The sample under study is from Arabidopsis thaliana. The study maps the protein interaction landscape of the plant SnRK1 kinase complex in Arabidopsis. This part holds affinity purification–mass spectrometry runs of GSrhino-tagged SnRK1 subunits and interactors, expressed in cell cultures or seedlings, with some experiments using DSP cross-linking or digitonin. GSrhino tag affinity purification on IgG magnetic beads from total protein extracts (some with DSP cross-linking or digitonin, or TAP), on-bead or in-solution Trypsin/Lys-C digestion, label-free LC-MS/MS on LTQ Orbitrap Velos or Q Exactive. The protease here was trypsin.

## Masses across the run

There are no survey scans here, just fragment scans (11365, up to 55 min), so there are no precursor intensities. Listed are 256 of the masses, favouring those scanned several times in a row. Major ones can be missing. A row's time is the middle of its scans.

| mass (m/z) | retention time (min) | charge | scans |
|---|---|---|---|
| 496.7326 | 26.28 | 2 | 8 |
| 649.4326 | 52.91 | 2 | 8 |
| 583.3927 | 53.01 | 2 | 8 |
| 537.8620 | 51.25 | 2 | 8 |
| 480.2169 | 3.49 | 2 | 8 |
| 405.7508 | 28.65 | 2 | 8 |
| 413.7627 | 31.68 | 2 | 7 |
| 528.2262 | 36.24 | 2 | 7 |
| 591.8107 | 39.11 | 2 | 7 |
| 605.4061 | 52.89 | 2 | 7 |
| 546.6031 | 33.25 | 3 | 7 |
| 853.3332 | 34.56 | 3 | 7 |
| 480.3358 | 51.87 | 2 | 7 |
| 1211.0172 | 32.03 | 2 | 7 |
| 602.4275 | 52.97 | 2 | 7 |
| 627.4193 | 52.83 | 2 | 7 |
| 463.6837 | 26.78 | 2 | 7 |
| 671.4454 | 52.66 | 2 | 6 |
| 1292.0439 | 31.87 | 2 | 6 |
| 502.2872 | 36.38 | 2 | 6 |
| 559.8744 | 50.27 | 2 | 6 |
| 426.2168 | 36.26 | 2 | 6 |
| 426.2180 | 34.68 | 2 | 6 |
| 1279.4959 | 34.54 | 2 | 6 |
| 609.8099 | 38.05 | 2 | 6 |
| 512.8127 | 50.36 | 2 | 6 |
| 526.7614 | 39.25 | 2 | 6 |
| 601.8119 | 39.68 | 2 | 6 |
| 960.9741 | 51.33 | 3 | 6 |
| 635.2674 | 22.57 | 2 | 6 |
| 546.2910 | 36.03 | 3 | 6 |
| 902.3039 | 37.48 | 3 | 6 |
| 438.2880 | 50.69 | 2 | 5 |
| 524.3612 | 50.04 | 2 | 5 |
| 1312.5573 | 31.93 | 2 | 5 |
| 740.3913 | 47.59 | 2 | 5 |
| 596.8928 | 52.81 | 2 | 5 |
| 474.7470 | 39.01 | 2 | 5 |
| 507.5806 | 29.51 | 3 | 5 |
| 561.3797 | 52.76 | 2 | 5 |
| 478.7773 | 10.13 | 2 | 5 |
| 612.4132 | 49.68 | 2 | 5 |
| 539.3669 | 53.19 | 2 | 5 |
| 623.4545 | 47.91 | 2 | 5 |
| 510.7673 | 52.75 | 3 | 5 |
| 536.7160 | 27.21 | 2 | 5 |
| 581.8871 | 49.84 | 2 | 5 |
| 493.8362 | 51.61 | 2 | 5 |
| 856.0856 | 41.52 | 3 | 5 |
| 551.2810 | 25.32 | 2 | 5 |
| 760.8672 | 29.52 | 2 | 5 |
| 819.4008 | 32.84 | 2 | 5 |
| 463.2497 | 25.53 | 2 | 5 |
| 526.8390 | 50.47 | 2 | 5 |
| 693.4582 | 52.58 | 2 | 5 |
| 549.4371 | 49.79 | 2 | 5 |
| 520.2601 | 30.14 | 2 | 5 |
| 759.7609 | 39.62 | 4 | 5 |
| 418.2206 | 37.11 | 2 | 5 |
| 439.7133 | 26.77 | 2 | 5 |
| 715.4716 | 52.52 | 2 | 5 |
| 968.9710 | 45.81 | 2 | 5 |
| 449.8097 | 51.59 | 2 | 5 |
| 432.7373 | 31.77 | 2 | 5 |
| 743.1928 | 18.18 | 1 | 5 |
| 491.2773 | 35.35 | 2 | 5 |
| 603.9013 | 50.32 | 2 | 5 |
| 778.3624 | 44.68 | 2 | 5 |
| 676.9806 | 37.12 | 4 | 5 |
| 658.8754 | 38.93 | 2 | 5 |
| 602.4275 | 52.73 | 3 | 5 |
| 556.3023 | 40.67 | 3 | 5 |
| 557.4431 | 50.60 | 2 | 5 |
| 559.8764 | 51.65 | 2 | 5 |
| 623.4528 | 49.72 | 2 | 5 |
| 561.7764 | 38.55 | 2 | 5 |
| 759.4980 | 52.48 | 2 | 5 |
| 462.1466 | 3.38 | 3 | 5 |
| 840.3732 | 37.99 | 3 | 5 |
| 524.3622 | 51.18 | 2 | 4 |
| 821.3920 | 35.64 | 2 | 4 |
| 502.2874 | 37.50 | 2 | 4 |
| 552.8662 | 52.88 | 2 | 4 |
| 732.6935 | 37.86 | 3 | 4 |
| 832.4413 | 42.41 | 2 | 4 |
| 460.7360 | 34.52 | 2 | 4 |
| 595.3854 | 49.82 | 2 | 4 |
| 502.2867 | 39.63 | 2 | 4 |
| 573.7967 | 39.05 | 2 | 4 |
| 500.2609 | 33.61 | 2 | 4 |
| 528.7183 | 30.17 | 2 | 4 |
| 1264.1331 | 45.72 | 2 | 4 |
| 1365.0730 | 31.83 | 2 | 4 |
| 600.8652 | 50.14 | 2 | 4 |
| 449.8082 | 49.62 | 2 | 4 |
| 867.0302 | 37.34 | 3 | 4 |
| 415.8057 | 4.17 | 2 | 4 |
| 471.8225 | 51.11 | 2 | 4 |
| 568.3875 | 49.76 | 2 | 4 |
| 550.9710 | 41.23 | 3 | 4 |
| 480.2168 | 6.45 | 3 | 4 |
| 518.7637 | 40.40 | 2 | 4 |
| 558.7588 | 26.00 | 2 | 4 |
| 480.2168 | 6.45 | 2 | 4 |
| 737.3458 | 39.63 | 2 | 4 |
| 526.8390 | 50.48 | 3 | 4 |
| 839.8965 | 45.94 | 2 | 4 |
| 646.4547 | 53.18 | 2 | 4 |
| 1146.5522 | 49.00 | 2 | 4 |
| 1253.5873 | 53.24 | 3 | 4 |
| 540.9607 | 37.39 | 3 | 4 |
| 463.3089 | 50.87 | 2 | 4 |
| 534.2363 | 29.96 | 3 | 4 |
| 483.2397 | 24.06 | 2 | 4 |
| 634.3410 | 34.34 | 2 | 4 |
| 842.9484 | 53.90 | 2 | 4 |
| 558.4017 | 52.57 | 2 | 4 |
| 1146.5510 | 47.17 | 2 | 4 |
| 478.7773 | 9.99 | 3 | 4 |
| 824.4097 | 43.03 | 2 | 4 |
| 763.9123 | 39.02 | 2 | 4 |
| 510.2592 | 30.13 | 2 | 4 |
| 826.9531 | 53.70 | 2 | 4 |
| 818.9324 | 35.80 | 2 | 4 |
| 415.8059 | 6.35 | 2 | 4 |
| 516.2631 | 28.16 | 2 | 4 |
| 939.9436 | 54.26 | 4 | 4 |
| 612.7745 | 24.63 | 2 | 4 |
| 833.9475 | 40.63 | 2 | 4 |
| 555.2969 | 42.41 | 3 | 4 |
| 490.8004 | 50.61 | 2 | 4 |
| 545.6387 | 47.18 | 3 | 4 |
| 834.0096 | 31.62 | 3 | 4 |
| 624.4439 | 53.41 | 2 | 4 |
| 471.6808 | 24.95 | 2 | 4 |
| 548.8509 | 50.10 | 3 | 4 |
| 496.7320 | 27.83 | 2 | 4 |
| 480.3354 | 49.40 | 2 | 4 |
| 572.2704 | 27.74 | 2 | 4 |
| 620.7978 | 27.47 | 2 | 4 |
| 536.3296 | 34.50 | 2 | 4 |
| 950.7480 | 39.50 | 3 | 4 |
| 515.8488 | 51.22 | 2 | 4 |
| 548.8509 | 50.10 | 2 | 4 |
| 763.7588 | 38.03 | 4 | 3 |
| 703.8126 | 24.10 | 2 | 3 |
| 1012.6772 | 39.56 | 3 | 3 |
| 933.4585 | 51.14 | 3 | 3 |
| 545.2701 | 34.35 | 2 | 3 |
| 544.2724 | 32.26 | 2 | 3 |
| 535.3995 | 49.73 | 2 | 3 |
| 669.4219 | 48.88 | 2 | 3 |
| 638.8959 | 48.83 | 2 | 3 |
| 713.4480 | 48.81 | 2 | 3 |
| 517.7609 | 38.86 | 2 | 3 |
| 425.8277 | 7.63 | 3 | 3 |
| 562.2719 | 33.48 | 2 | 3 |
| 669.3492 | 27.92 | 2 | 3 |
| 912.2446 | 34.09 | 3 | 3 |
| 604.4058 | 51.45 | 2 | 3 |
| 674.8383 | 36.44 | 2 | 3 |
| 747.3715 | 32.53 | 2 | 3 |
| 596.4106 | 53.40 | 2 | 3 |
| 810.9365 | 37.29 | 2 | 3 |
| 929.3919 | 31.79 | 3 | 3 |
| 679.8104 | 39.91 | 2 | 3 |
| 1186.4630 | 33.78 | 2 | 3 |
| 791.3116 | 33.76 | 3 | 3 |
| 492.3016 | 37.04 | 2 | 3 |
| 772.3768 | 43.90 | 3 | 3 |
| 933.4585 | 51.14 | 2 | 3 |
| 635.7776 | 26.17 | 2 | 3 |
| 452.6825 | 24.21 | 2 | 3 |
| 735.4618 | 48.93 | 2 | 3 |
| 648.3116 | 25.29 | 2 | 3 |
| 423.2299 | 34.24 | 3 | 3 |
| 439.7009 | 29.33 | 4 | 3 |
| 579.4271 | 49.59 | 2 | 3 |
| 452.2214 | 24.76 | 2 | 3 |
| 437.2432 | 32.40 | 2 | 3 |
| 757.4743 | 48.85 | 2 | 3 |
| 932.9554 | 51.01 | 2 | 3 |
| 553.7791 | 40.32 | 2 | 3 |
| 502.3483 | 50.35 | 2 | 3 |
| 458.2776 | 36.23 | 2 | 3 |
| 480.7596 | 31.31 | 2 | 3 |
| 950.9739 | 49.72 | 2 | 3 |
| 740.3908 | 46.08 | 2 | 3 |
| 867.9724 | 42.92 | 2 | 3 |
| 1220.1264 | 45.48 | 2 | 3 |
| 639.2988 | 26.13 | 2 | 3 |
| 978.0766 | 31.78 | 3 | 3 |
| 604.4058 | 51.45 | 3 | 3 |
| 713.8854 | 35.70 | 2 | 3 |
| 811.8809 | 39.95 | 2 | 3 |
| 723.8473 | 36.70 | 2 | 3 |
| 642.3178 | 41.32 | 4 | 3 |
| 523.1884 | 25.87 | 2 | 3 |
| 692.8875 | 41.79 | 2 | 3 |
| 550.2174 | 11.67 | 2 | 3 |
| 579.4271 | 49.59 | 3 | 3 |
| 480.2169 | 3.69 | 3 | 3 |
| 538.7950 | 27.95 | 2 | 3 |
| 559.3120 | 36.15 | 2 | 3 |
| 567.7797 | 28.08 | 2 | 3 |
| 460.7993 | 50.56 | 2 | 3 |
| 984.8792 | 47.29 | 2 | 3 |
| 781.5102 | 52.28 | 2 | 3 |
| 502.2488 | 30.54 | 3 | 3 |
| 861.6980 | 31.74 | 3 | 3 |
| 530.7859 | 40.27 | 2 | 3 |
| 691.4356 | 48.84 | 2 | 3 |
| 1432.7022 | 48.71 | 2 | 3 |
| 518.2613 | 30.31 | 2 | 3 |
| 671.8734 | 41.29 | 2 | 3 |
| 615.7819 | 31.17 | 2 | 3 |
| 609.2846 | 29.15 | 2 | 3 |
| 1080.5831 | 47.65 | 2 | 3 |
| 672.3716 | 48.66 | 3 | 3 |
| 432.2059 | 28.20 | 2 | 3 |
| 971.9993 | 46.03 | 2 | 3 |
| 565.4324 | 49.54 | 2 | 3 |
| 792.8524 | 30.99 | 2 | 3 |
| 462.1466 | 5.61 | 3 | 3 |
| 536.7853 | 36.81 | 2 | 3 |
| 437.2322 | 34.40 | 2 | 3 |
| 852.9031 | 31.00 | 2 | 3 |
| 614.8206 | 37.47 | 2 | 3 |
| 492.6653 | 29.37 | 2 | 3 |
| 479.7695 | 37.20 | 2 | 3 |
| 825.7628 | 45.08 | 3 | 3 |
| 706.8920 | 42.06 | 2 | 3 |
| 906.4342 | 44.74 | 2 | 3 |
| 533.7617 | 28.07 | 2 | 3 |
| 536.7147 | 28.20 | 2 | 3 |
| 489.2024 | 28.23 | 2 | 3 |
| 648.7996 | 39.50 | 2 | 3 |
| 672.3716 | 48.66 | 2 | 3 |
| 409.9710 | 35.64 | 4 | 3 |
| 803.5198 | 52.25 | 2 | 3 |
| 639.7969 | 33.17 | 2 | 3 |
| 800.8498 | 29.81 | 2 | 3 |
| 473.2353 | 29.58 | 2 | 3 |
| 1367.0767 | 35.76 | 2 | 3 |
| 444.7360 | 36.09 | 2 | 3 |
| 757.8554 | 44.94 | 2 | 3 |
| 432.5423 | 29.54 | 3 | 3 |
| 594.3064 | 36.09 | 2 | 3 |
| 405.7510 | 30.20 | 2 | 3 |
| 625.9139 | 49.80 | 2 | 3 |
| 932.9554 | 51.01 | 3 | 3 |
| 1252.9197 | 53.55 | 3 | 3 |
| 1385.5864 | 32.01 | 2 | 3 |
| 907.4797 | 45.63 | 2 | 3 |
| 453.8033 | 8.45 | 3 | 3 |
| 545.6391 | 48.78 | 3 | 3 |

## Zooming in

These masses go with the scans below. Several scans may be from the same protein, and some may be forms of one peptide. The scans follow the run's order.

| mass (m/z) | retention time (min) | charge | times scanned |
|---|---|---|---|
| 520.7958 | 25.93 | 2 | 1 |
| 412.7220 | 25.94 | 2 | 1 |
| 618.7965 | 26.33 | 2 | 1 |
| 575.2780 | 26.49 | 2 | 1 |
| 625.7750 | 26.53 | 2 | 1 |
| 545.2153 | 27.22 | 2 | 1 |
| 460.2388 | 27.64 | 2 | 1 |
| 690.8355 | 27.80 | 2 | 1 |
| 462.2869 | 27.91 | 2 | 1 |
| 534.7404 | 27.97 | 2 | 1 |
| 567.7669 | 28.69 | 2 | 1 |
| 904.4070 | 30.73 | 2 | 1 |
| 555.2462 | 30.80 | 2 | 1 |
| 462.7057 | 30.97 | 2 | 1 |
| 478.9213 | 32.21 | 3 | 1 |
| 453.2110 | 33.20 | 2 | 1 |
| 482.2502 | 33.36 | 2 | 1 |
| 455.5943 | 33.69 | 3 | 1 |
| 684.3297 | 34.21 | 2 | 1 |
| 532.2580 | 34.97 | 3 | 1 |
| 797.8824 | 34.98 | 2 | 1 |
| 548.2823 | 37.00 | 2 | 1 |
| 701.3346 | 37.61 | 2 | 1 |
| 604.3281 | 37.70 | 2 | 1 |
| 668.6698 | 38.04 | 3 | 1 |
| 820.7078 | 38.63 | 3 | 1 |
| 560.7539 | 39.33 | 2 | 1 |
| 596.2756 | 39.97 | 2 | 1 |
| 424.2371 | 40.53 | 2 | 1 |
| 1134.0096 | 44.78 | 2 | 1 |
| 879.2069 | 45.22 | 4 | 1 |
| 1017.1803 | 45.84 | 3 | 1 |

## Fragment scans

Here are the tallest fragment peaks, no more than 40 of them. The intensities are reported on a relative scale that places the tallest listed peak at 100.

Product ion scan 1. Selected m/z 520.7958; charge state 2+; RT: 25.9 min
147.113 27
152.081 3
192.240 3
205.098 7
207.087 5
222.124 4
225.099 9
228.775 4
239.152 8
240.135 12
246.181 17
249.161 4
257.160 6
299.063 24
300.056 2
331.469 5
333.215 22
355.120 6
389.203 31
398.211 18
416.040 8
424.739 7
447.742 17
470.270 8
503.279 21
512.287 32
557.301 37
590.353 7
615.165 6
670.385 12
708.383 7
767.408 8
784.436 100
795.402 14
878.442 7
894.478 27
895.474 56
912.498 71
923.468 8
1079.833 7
Interpretation: KQNLSHSVK
Confidence: very high
Also possible: none found
Identified fragments:
y1	147.113
SH-18 internal	207.087
SH internal	225.099
b2-18	239.152
b2-17	240.135
y2	246.181
b2	257.160
y3	333.215
b7-18^2	389.203
b7^2	398.211
b8^2	447.742
y4	470.270
precursor-17^2	512.287
y5	557.301
y6	670.385
b6	708.383
y7-17	767.408
y7	784.436
b7	795.402
b8	894.478
y8-17	895.474
y8	912.498

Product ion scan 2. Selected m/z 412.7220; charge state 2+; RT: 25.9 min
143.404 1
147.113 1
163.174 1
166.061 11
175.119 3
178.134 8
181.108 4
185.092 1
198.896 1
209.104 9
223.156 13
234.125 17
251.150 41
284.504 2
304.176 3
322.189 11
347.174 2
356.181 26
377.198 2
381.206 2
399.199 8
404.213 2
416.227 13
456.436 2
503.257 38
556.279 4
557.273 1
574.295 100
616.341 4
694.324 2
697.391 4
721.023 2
Interpretation: LHASPSGR
Confidence: very high
Also possible: none found
Identified fragments:
y1	175.119
HA-28 internal	181.108
SP internal	185.092
HA internal	209.104
a2	223.156
b2	251.150
b3-18	304.176
b3	322.189
y7-18^2	347.174
y7^2	356.181
y4-17	399.199
precursor-17^2	404.213
y4	416.227
y5	503.257
y6-18	556.279
y6-17	557.273
y6	574.295
y7-17	694.324

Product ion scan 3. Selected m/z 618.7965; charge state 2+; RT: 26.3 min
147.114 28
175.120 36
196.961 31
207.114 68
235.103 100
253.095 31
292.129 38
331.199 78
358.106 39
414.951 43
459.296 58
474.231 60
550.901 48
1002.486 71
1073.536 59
Interpretation: YAGANDADKPSK
Confidence: very high
Also possible: none found
Identified fragments:
y1	147.114
a2	207.114
b2	235.103
b3	292.129
y3	331.199
y4	459.296
y10	1002.486
y11	1073.536

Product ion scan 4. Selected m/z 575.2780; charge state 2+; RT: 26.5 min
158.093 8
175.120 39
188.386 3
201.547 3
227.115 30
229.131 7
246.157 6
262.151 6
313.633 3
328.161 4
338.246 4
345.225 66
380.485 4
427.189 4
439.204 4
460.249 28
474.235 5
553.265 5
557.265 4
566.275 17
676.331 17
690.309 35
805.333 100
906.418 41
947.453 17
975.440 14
Interpretation: SRTETDDVAR
Confidence: very high
Also possible: none found
Identified fragments:
y1-17	158.093
y1	175.120
b2-17	227.115
y2-17	229.131
y2	246.157
b3-17	328.161
y3	345.225
y4	460.249
b4	474.235
b5-18	557.265
precursor-18^2	566.275
y6	676.331
b6	690.309
b7	805.333
y8	906.418
b9	975.440

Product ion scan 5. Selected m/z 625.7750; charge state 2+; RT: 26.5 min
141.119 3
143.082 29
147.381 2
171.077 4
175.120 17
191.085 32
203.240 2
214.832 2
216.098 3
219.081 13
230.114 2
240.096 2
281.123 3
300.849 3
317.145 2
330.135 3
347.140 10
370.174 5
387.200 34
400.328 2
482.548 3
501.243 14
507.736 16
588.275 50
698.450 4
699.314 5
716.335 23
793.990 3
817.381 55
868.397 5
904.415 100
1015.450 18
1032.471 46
Interpretation: SMQSTQSNPDR
Confidence: very high
Also possible: none found
Identified fragments:
y1	175.120
a2	191.085
QS internal	216.098
b2	219.081
TQ internal	230.114
QST internal	317.145
b3	347.140
y3-17	370.174
y3	387.200
y4	501.243
y9-18^2	507.736
y5	588.275
y6-17	699.314
y6	716.335
y7	817.381
y8	904.415
y9-17	1015.450
y9	1032.471

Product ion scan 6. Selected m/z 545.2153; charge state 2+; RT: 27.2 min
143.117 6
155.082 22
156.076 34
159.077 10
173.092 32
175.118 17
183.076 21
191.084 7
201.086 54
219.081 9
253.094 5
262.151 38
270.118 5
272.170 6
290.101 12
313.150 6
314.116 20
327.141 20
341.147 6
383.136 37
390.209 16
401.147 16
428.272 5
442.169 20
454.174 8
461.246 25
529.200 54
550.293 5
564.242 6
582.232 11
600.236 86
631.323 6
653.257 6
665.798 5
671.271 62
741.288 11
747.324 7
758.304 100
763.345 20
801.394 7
Interpretation: EAMSAASDGNH
Confidence: very high
Also possible: none found
Identified fragments:
y1	156.076
SA internal	159.077
a2	173.092
b2-18	183.076
MS-28 internal	191.084
b2	201.086
MS internal	219.081
y2-17	253.094
y2	270.118
b3-18	314.116
y3	327.141
b4-18	401.147
y4	442.169
y5	529.200
y6-18	582.232
y6	600.236
y7-18	653.257
y7	671.271
y8-17	741.288
y8	758.304

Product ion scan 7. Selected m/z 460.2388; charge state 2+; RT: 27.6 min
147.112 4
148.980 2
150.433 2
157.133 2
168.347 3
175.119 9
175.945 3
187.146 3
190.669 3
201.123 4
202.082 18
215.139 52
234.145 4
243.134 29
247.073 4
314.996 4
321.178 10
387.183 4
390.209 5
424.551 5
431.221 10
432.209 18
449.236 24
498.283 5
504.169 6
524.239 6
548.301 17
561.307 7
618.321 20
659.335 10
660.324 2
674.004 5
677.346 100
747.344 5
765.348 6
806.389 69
Interpretation: LEEVQSSK
Confidence: very high
Also possible: none found
Identified fragments:
y1	147.112
a2	215.139
y2	234.145
b2	243.134
y3	321.178
y4-18	431.221
y4-17	432.209
y4	449.236
y5	548.301
y6-18	659.335
y6-17	660.324
y6	677.346
y7	806.389

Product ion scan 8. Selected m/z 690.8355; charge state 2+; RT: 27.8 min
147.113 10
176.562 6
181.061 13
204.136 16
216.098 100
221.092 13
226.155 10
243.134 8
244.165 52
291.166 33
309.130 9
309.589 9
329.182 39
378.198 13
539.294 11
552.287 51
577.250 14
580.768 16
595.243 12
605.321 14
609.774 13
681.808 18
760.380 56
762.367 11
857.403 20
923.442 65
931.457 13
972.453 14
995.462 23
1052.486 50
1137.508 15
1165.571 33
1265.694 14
Interpretation: SQLEYAHGNHPK
Confidence: very high
Also possible: none found
Identified fragments:
y1	147.113
b2	216.098
y2-18	226.155
LE internal	243.134
y2	244.165
HGN internal	309.130
b3	329.182
y5	552.287
y7	760.380
y8	923.442
y9	1052.486
b10	1137.508
y10	1165.571

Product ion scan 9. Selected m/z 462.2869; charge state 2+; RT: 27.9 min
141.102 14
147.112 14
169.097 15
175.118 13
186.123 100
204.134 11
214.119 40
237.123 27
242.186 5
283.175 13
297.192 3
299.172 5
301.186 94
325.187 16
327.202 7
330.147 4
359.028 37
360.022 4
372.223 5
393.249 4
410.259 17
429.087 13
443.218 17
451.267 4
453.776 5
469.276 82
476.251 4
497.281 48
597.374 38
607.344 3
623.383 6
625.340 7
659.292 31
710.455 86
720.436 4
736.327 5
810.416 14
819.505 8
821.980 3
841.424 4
Interpretation: NVIKPAPGK
Confidence: very high
Also possible: none found
Identified fragments:
PA-28 internal	141.102
y1	147.112
PA internal	169.097
a2	186.123
y2	204.134
b2	214.119
IK internal	242.186
y3-18	283.175
KPA internal	297.192
y3	301.186
b3	327.202
y4	372.223
precursor-17^2	453.776
y5	469.276
y6	597.374
b6	623.383
y7	710.455
b7	720.436

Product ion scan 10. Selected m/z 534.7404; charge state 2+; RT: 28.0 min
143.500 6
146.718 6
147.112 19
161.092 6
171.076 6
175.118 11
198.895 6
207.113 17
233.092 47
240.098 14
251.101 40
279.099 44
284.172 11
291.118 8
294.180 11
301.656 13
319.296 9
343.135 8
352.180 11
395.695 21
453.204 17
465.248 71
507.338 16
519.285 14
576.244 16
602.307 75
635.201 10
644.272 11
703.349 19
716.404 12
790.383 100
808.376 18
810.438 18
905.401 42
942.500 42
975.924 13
Interpretation: YDSTHGNFK
Confidence: very high
Also possible: none found
Identified fragments:
y1	147.112
a2	251.101
b2	279.099
y2	294.180
y5^2	301.656
y6^2	352.180
y7^2	395.695
y8^2	453.204
y4	465.248
y5	602.307
y6	703.349
y7	790.383
y8	905.401

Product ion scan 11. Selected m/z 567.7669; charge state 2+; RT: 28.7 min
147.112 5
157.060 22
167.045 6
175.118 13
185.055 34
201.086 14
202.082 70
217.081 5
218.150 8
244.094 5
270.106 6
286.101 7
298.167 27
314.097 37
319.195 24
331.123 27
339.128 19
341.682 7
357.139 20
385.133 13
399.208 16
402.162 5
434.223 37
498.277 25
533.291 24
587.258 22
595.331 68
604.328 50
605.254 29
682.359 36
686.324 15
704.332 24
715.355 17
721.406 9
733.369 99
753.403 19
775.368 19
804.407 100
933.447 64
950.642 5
Interpretation: SNEAEAVDTAK
Confidence: very high
Also possible: none found
Identified fragments:
y1	147.112
b2-17	185.055
EA internal	201.086
b2	202.082
DT internal	217.081
y2	218.150
b3-17	314.097
y3	319.195
b3	331.123
b4-17	385.133
b4	402.162
y4	434.223
y5	533.291
y6	604.328
y7-18	715.355
y7	733.369
y8	804.407
y9	933.447

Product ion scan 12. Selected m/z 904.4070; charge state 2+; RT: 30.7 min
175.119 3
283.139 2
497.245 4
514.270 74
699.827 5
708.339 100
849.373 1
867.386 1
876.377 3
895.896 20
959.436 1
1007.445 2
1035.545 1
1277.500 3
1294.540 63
Interpretation: GGYDGPQGR[Methyl]GGYDGPQGR
Confidence: very low
Also possible: none found
Identified fragments:
y1	175.119
GPQ internal	283.139
y5-17	497.245
y5	514.270
y14-17^2	699.827
y14^2	708.339
y8	849.373
y17-17^2	867.386
precursor-17^2	895.896
b10	959.436
b13-17	1277.500
b13	1294.540

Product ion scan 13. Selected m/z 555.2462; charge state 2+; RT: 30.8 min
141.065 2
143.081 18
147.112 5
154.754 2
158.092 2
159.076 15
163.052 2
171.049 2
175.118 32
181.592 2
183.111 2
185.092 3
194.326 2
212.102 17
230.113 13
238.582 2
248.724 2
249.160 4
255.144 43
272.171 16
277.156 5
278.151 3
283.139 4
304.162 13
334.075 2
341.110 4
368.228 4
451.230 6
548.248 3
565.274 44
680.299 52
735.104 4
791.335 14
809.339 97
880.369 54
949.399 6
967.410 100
Interpretation: AASAEDNFER
Confidence: very high
Also possible: none found
Identified fragments:
AS-18 internal	141.065
b2	143.081
y1-17	158.092
AS internal	159.076
y1	175.118
b3-18	212.102
b3	230.113
b4-18	283.139
y2	304.162
y3	451.230
y4-17	548.248
y4	565.274
y5	680.299
y6-18	791.335
y6	809.339
y7	880.369
y8-18	949.399
y8	967.410

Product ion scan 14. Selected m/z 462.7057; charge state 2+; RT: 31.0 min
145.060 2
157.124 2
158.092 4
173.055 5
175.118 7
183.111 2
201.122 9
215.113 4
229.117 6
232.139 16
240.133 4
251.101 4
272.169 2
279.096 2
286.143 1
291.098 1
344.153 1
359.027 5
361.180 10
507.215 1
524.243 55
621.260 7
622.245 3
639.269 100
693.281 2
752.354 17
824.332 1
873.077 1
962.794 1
Interpretation: GDIDYEGR
Confidence: very high
Also possible: none found
Identified fragments:
a2	145.060
y1-17	158.092
b2	173.055
y1	175.118
DI-28 internal	201.122
y2-17	215.113
DI internal	229.117
y2	232.139
DY-28 internal	251.101
DY internal	279.096
y3-17	344.153
y3	361.180
y4-17	507.215
y4	524.243
y5-18	621.260
y5-17	622.245
y5	639.269
y6	752.354

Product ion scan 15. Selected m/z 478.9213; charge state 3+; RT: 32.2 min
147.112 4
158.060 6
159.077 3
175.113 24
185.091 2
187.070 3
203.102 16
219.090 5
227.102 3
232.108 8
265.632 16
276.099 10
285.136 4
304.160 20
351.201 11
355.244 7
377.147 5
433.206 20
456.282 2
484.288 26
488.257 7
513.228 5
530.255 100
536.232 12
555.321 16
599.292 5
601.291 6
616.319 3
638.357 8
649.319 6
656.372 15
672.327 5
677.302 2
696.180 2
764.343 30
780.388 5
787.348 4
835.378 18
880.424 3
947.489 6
Interpretation: RVVEATYQHFGK
Confidence: very high
Also possible: none found
Identified fragments:
y1	147.112
y3	351.201
b3	355.244
b4	484.288
y4	488.257
b5	555.321
y5-17	599.292
y5	616.319
b6-18	638.357
b6	656.372
y7	880.424
b8	947.489
Probable second peptide in the scan: KYDEIDAAPEER/3 at m/z 479.23, with y2 304.160, y3 433.206, y4 530.255, b4 536.232, y5 601.291, b5 649.319, y6 672.327, b6 764.343, b7 835.378

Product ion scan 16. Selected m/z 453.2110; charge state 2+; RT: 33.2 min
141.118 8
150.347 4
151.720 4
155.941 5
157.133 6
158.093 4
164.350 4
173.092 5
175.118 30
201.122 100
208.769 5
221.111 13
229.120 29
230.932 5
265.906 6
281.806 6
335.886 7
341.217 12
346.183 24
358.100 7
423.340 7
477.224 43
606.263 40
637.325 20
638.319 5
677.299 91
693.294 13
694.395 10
Interpretation: DLAEMGNR
Confidence: very high
Also possible: none found
Identified fragments:
y1-17	158.093
y1	175.118
a2	201.122
b2	229.120
y3	346.183
y4	477.224
y5	606.263
y6	677.299

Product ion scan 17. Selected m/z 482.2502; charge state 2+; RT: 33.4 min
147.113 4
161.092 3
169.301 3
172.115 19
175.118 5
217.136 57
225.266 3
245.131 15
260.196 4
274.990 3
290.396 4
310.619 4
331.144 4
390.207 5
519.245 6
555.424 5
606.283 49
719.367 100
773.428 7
Interpretation: MIISETNR
Confidence: very high
Also possible: none found
Identified fragments:
y1	175.118
a2	217.136
b2	245.131
y3	390.207
y4	519.245
y5	606.283
y6	719.367

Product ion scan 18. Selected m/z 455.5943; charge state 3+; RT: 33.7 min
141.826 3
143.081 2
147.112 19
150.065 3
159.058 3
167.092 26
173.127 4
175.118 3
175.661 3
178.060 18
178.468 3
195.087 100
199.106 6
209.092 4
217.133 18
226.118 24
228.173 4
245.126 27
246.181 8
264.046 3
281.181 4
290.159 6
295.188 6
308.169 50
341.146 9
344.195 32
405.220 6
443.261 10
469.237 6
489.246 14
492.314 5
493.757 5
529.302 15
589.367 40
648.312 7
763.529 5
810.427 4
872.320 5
Interpretation: GHLPENKPFVVK
Confidence: very high
Also possible: none found
Identified fragments:
y1	147.112
a2	167.092
y3^2	173.127
b2	195.087
PF-28 internal	217.133
PF internal	245.126
y2	246.181
b3-18	290.159
y5^2	295.188
b3	308.169
PEN internal	341.146
PFV internal	344.195
b4	405.220
PFVV internal	443.261
PENK internal	469.237
y4	492.314
y9^2	529.302
y5	589.367
b6	648.312

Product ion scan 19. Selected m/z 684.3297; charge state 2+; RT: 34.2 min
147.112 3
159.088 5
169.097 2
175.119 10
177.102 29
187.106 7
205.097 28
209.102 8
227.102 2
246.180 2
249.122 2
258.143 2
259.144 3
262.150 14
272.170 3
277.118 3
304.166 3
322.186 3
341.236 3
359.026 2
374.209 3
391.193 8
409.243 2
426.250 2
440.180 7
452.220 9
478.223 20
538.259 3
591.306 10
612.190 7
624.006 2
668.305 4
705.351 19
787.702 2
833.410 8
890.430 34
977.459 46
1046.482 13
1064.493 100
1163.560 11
Interpretation: GFVSSGQNLSESR
Confidence: very high
Also possible: none found
Identified fragments:
VS-18 internal	169.097
y1	175.119
a2	177.102
VS internal	187.106
b2	205.097
y2	262.150
b3	304.166
b4	391.193
b5	478.223
y5	591.306
y6	705.351
y7	833.410
b9	890.430
b10	977.459
y10-18	1046.482
y10	1064.493
y11	1163.560

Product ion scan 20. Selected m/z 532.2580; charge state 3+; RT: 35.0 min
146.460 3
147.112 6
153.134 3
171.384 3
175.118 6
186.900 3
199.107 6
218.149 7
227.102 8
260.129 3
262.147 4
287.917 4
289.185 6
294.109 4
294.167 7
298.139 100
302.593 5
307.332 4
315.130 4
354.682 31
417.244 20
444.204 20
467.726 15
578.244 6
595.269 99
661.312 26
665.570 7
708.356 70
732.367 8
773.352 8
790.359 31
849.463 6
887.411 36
Interpretation: HRWDLPEEDGAAAK
Confidence: very high
Also possible: none found
Identified fragments:
y1	147.112
PE-28 internal	199.107
y2	218.149
PE internal	227.102
y3	289.185
b2	294.167
b4^2	298.139
DGAA internal	315.130
b5^2	354.682
y5	417.244
y9^2	444.204
b7^2	467.726
b4-17	578.244
b4	595.269
y7	661.312
b5	708.356
y8	790.359
y9	887.411

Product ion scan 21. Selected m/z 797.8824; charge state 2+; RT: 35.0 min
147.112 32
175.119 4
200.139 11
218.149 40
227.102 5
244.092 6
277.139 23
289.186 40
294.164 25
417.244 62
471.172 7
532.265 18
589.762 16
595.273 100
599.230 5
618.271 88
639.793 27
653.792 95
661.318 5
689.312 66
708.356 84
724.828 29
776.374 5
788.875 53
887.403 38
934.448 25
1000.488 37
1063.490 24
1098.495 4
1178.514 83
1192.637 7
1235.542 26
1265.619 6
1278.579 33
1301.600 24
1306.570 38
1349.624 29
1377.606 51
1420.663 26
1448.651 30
The same neutral mass as scan 20, in a different charge state and at about the same time. The peaks in common include scan 20's b4, b5, y1, y2, y3, y5, y7 and y9.
Interpretation: HRWDLPEEDGAAAK
Confidence: very high
Also possible: none found
Identified fragments:
y1	147.112
y2-18	200.139
y2	218.149
PE internal	227.102
DGA internal	244.092
b2-17	277.139
y3	289.186
b2	294.164
y5	417.244
PEED internal	471.172
y6	532.265
b9^2	589.762
b4	595.273
PEEDGA internal	599.230
b10^2	618.271
b11^2	653.792
y7	661.318
b12^2	689.312
b5	708.356
b13^2	724.828
precursor-18^2	788.875
y9	887.403
b7	934.448
y10	1000.488
b8	1063.490
y11-17	1098.495
b9	1178.514
b10	1235.542
a11	1278.579
y12	1301.600
b11	1306.570
a12	1349.624
b12	1377.606
a13	1420.663
b13	1448.651

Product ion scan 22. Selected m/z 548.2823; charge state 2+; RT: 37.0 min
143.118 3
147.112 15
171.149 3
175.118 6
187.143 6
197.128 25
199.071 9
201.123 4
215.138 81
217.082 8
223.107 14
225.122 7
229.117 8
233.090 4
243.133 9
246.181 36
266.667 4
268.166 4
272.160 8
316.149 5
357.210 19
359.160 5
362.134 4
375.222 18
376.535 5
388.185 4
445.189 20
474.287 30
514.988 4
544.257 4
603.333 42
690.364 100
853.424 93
Interpretation: ELYSEVEVK
Confidence: very high
Also possible: none found
Identified fragments:
y1	147.112
SE-18 internal	199.071
EV-28 internal	201.123
a2	215.138
SE internal	217.082
b2-18	225.122
EV internal	229.117
b2	243.133
y2	246.181
SEV internal	316.149
y3-18	357.210
y3	375.222
b3-18	388.185
SEVE internal	445.189
y4	474.287
y5	603.333
y6	690.364
y7	853.424

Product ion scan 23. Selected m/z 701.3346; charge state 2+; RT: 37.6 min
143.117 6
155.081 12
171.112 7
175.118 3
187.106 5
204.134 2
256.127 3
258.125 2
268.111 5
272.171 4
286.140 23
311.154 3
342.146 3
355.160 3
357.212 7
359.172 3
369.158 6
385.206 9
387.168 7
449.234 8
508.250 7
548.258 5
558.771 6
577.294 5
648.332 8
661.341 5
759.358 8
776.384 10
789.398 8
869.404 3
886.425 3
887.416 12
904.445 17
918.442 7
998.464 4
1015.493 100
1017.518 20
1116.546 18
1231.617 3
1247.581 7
Interpretation: GPMTPEQLNMQR
Confidence: very high
Also possible: none found
Identified fragments:
b2	155.081
y1	175.118
a3	258.125
b3-18	268.111
PEQ internal	355.160
a4	359.172
b4-18	369.158
b4	387.168
y8^2	508.250
y4	548.258
y9^2	558.771
y5	661.341
y6	789.398
y7	918.442
y8-17	998.464
y8	1015.493
y9	1116.546
y10	1247.581
Probable second peptide in the scan: GLDVIQQAQSGTGK/2 at m/z 701.37, with b2 171.112, y2 204.134, b3 286.140, b4 385.206, y5 449.234, y6 577.294, y7 648.332, y8 776.384, y9 904.445, y12 1231.617

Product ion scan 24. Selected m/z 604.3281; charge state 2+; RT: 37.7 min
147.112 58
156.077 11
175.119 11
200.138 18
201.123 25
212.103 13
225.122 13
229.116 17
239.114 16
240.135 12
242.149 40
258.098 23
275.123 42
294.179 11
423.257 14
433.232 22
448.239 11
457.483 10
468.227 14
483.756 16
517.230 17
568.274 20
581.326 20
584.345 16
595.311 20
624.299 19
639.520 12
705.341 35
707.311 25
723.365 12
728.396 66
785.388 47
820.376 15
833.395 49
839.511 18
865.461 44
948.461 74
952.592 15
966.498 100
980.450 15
Interpretation: LQTHFSAYIK
Confidence: very high
Also possible: none found
Identified fragments:
y1	147.112
b2-17	225.122
TH internal	239.114
b2	242.149
y3	423.257
y7^2	433.232
y8^2	483.756
y5	581.326
precursor-18^2	595.311
y6	728.396
b7	785.388
y7	865.461
b8	948.461
y8	966.498

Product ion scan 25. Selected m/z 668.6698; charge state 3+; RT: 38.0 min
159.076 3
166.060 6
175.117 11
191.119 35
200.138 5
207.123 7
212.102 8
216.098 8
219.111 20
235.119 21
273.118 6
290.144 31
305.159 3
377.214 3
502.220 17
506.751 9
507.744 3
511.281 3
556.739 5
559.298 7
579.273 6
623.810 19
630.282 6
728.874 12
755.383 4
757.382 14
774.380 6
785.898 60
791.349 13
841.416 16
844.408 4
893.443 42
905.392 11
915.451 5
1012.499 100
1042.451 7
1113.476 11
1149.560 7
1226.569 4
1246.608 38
Interpretation: AFSQGGPLPHPATIQPDDR
Confidence: very high
Also possible: none found
Identified fragments:
y1	175.117
a2	191.119
PH-28 internal	207.123
GGP internal	212.102
b2	219.111
PH internal	235.119
y2-17	273.118
y2	290.144
y4	502.220
y9^2	506.751
PATIQ internal	511.281
y11^2	623.810
y5	630.282
y13^2	728.874
y14^2	757.382
y15^2	785.898
y16-17^2	841.416
y7	844.408
y17^2	893.443
y8	915.451
y9	1012.499
y10	1149.560
y11	1246.608
Probable second peptide in the scan: ASGDYAIVIAHNPDSDTTR/3 at m/z 668.32, with b2 159.076, b3 216.098, y3 377.214, y5 579.273, y7 791.349, y8 905.392, y9 1042.451, y10 1113.476, y11 1226.569

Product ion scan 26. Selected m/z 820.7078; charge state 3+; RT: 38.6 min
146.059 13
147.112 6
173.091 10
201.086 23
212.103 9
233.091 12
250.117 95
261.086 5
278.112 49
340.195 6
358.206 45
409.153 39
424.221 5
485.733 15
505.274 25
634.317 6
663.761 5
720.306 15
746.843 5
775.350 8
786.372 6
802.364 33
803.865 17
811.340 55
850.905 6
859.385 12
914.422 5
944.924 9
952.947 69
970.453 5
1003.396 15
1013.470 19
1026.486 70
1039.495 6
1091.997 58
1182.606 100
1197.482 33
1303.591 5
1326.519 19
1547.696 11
Interpretation: NYMFGLQGGHNEVNQHEFPNK
Confidence: very high
Also possible: none found
Identified fragments:
y1	147.112
PN internal	212.103
a2	250.117
b2-17	261.086
b2	278.112
y3-18	340.195
y3	358.206
b3	409.153
y4	505.274
y5	634.317
y12^2	746.843
y13^2	775.350
y14^2	803.865
y15-17^2	859.385
y17^2	952.947
y8	1013.470
y18^2	1026.486
y19^2	1091.997

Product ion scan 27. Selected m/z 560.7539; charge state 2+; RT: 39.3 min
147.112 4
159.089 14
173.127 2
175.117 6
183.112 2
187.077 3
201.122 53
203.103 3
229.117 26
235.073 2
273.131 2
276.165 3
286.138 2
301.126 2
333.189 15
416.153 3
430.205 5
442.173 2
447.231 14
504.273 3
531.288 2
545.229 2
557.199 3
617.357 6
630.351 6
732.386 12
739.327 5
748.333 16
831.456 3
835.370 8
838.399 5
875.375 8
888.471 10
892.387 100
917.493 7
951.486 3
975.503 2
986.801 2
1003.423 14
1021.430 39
Interpretation: VEGSWDNWK
Confidence: very high
Also possible: none found
Identified fragments:
y1	147.112
imm(W)	159.089
a2	201.122
b2	229.117
NW-28 internal	273.131
b3	286.138
NW internal	301.126
y2	333.189
WDN internal	416.153
y3-17	430.205
y3	447.231
y4-17	545.229
y5	748.333
y6	835.370
y7	892.387
y8-18	1003.423
y8	1021.430

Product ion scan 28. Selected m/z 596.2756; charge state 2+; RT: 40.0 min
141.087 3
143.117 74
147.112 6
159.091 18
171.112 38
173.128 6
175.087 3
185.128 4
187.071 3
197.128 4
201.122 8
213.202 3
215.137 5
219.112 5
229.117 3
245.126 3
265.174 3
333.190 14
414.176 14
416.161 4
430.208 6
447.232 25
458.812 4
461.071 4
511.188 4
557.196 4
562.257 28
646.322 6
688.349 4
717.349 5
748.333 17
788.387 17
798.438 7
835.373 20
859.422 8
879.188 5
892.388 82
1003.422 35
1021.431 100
Against scan 27, this peptide measures about 71.04 Da heavier. The peaks in common include that scan's y1, y2, y3, y5, y6, y7 and y8.
Interpretation: AVEGSWDNWK
Confidence: very high
Also possible: none found
Identified fragments:
a2	143.117
y1	147.112
imm(W)	159.091
b2	171.112
EG internal	187.071
VE-28 internal	201.122
VE internal	229.117
y2	333.190
y3-17	430.208
y3	447.232
y4	562.257
y5	748.333
y6	835.373
y7	892.388
y8-18	1003.422
y8	1021.431

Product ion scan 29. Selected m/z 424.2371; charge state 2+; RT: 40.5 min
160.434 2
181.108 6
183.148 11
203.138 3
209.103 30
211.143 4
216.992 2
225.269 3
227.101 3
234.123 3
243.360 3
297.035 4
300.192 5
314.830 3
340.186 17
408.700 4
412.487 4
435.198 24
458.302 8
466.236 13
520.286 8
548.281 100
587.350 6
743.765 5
Interpretation: HAPELPLA
Confidence: high
Also possible: none found
Identified fragments:
a2	181.108
LP-28 internal	183.148
y2	203.138
b2	209.103
LP internal	211.143
PE internal	227.101
y3	300.192
PEL internal	340.186
b4	435.198
a5	520.286
b5	548.281

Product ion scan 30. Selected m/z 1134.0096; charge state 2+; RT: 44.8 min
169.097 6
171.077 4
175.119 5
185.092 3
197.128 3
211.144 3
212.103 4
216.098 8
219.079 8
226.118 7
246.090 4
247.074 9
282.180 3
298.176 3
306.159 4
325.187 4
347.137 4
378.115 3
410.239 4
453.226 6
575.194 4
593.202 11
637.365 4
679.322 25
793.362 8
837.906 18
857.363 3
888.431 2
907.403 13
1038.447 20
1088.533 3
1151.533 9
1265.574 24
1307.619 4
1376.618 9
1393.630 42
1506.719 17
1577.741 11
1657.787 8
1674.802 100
Interpretation: DMMNTPAIQNLMNNPEFMR
Confidence: very high
Also possible: none found
Identified fragments:
PA internal	169.097
y1	175.119
NP internal	212.103
NT internal	216.098
a2	219.079
MN internal	246.090
b2	247.074
PAI internal	282.180
y2	306.159
MNT internal	347.137
b3	378.115
PAIQ internal	410.239
y3	453.226
b5-18	575.194
b5	593.202
PAIQNL internal	637.365
y5	679.322
y6	793.362
y14^2	837.906
y15^2	888.431
y7	907.403
y8	1038.447
y9	1151.533
y10	1265.574
y11	1393.630
y12	1506.719
y13	1577.741
y14-17	1657.787
y14	1674.802

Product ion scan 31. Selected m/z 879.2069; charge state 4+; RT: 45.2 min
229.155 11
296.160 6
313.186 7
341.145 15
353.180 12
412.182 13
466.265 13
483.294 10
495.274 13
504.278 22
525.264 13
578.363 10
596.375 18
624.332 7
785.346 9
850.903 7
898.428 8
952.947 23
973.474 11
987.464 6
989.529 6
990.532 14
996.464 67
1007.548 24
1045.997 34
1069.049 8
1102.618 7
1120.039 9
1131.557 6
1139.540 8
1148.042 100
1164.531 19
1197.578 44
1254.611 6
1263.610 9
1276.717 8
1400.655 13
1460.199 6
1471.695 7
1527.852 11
Interpretation: QAIGLLPENALVGFVSFGTQAHVHELGFSEMSK
Confidence: high
Also possible: none found
Identified fragments:
b3-17	296.160
b3	313.186
PEN internal	341.145
b4-17	353.180
PENA internal	412.182
b5-17	466.265
b5	483.294
PENAL internal	525.264
b6-18	578.363
b6	596.375
PENALV internal	624.332
y7	785.346
y15^2	850.903
y8	898.428
y17^2	952.947
y27^3	973.474
y18-18^2	987.464
b10-18	989.529
y18^2	996.464
b10	1007.548
y19^2	1045.997
b11-18	1102.618
y21^2	1148.042
y10	1164.531
y22^2	1197.578
y11	1263.610
b13	1276.717
y12	1400.655
y13	1471.695

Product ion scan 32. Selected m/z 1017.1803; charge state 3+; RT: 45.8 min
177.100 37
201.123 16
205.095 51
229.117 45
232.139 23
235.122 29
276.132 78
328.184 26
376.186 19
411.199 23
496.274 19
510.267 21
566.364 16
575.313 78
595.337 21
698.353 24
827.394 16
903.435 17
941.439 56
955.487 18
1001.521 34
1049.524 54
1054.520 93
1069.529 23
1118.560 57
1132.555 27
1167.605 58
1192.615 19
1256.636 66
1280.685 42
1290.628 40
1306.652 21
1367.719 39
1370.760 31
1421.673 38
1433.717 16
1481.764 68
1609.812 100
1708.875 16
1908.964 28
Interpretation: GFAYVEFVEVEAVQNSLILNESELHGR
Confidence: very high
Also possible: none found
Identified fragments:
a2	177.100
SL internal	201.123
b2	205.095
VE internal	229.117
y2	232.139
b3	276.132
VEV internal	328.184
VEF internal	376.186
y6	698.353
y7	827.394
y8	941.439
y9	1054.520
y10	1167.605
y22^2	1256.636
y11	1280.685
y12	1367.719
y13	1481.764
y14	1609.812
y15	1708.875
y17	1908.964

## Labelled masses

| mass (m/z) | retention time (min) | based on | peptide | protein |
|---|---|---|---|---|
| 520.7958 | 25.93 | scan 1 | KQNLSHSVK | FLZ1 |
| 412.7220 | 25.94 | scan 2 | LHASPSGR | TON1A (or a close relative) |
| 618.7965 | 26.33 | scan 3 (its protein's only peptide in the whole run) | YAGANDADKPSK | AGD14 (rests on one peptide) |
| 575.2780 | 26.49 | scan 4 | SRTETDDVAR | At1g80930/F23A5_23 (Q9SAG7) |
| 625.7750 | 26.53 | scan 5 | SMQSTQSNPDR | NOT2/NOT3/NOT5 C-terminal domain-containing protein (A0A654EIE3) |
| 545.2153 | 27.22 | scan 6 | EAMSAASDGNH | KINB2 |
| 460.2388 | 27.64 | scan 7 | LEEVQSSK | At4g31480 (or a close relative) |
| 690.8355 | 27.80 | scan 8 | SQLEYAHGNHPK | NOT10 |
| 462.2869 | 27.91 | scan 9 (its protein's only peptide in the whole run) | NVIKPAPGK | ERDJ3B (rests on one peptide) |
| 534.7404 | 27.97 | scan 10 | YDSTHGNFK | GAPCP1 |
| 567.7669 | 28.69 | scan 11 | SNEAEAVDTAK | UBC35 |
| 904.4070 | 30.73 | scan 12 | GGYDGPQGR[Methyl]GGYDGPQGR (only a guess) | DNA/RNA-binding protein Alba-like domain-containing protein (A0A654EPD5), if the peptide is right |
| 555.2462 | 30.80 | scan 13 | AASAEDNFER | At1g30630 |
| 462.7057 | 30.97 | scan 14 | GDIDYEGR | DNA/RNA-binding protein Alba-like domain-containing protein (A0A654EPD5) |
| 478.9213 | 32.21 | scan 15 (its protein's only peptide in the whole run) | RVVEATYQHFGK | 2,4-dienoyl-CoA reductase [(3E)-enoyl-CoA-producing] (A0A178V7H2) (rests on one peptide) |
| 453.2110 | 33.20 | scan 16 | DLAEMGNR | At5g47430 (or a close relative) |
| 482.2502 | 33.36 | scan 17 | MIISETNR | RPS10B |
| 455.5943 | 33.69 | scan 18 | GHLPENKPFVVK | RPL27AB (or a close relative) |
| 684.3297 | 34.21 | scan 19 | GFVSSGQNLSESR | APUM1 |
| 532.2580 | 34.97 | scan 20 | HRWDLPEEDGAAAK | hypothetical protein (A0A654GF01) |
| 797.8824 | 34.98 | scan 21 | HRWDLPEEDGAAAK | hypothetical protein (A0A654GF01) |
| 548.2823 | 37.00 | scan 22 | ELYSEVEVK | CLO |
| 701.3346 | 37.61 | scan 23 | GPMTPEQLNMQR | hypothetical protein (A0A654GF01) |
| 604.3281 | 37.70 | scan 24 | LQTHFSAYIK | RPL5A (or a close relative) |
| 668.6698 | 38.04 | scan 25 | AFSQGGPLPHPATIQPDDR | Ubiquitin-like domain-containing protein (Q9FH07) |
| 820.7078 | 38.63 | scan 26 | NYMFGLQGGHNEVNQHEFPNK | APUM1 |
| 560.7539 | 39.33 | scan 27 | VEGSWDNWK | KINB2 |
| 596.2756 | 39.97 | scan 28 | AVEGSWDNWK | KINB2 |
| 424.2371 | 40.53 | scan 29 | HAPELPLA | KINB2 |
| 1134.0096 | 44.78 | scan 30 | DMMNTPAIQNLMNNPEFMR | DSK2B |
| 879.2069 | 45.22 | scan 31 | QAIGLLPENALVGFVSFGTQAHVHELGFSEMSK | SEC23F (or a close relative) |
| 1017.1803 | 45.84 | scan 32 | GFAYVEFVEVEAVQNSLILNESELHGR | PABN1 |

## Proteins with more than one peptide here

- Scans 6, 27, 28 and 29: 4 peptides of SNF1-related protein kinase regulatory subunit beta-2 (KINB2, Q9SCY5). These scans cover residues 29-39, 116-125 and 160-167 of its 289 residues.
- Scans 19 and 26: 2 peptides of Pumilio homolog 1 (APUM1, Q9ZW07). These scans cover residues 340-360 and 449-461 of its 968 residues.
- Scans 20, 21 and 23: 2 peptides of hypothetical protein (AN1_LOCUS26742, A0A654GF01). These scans cover residues 193-206 and 340-351 of its 1270 residues.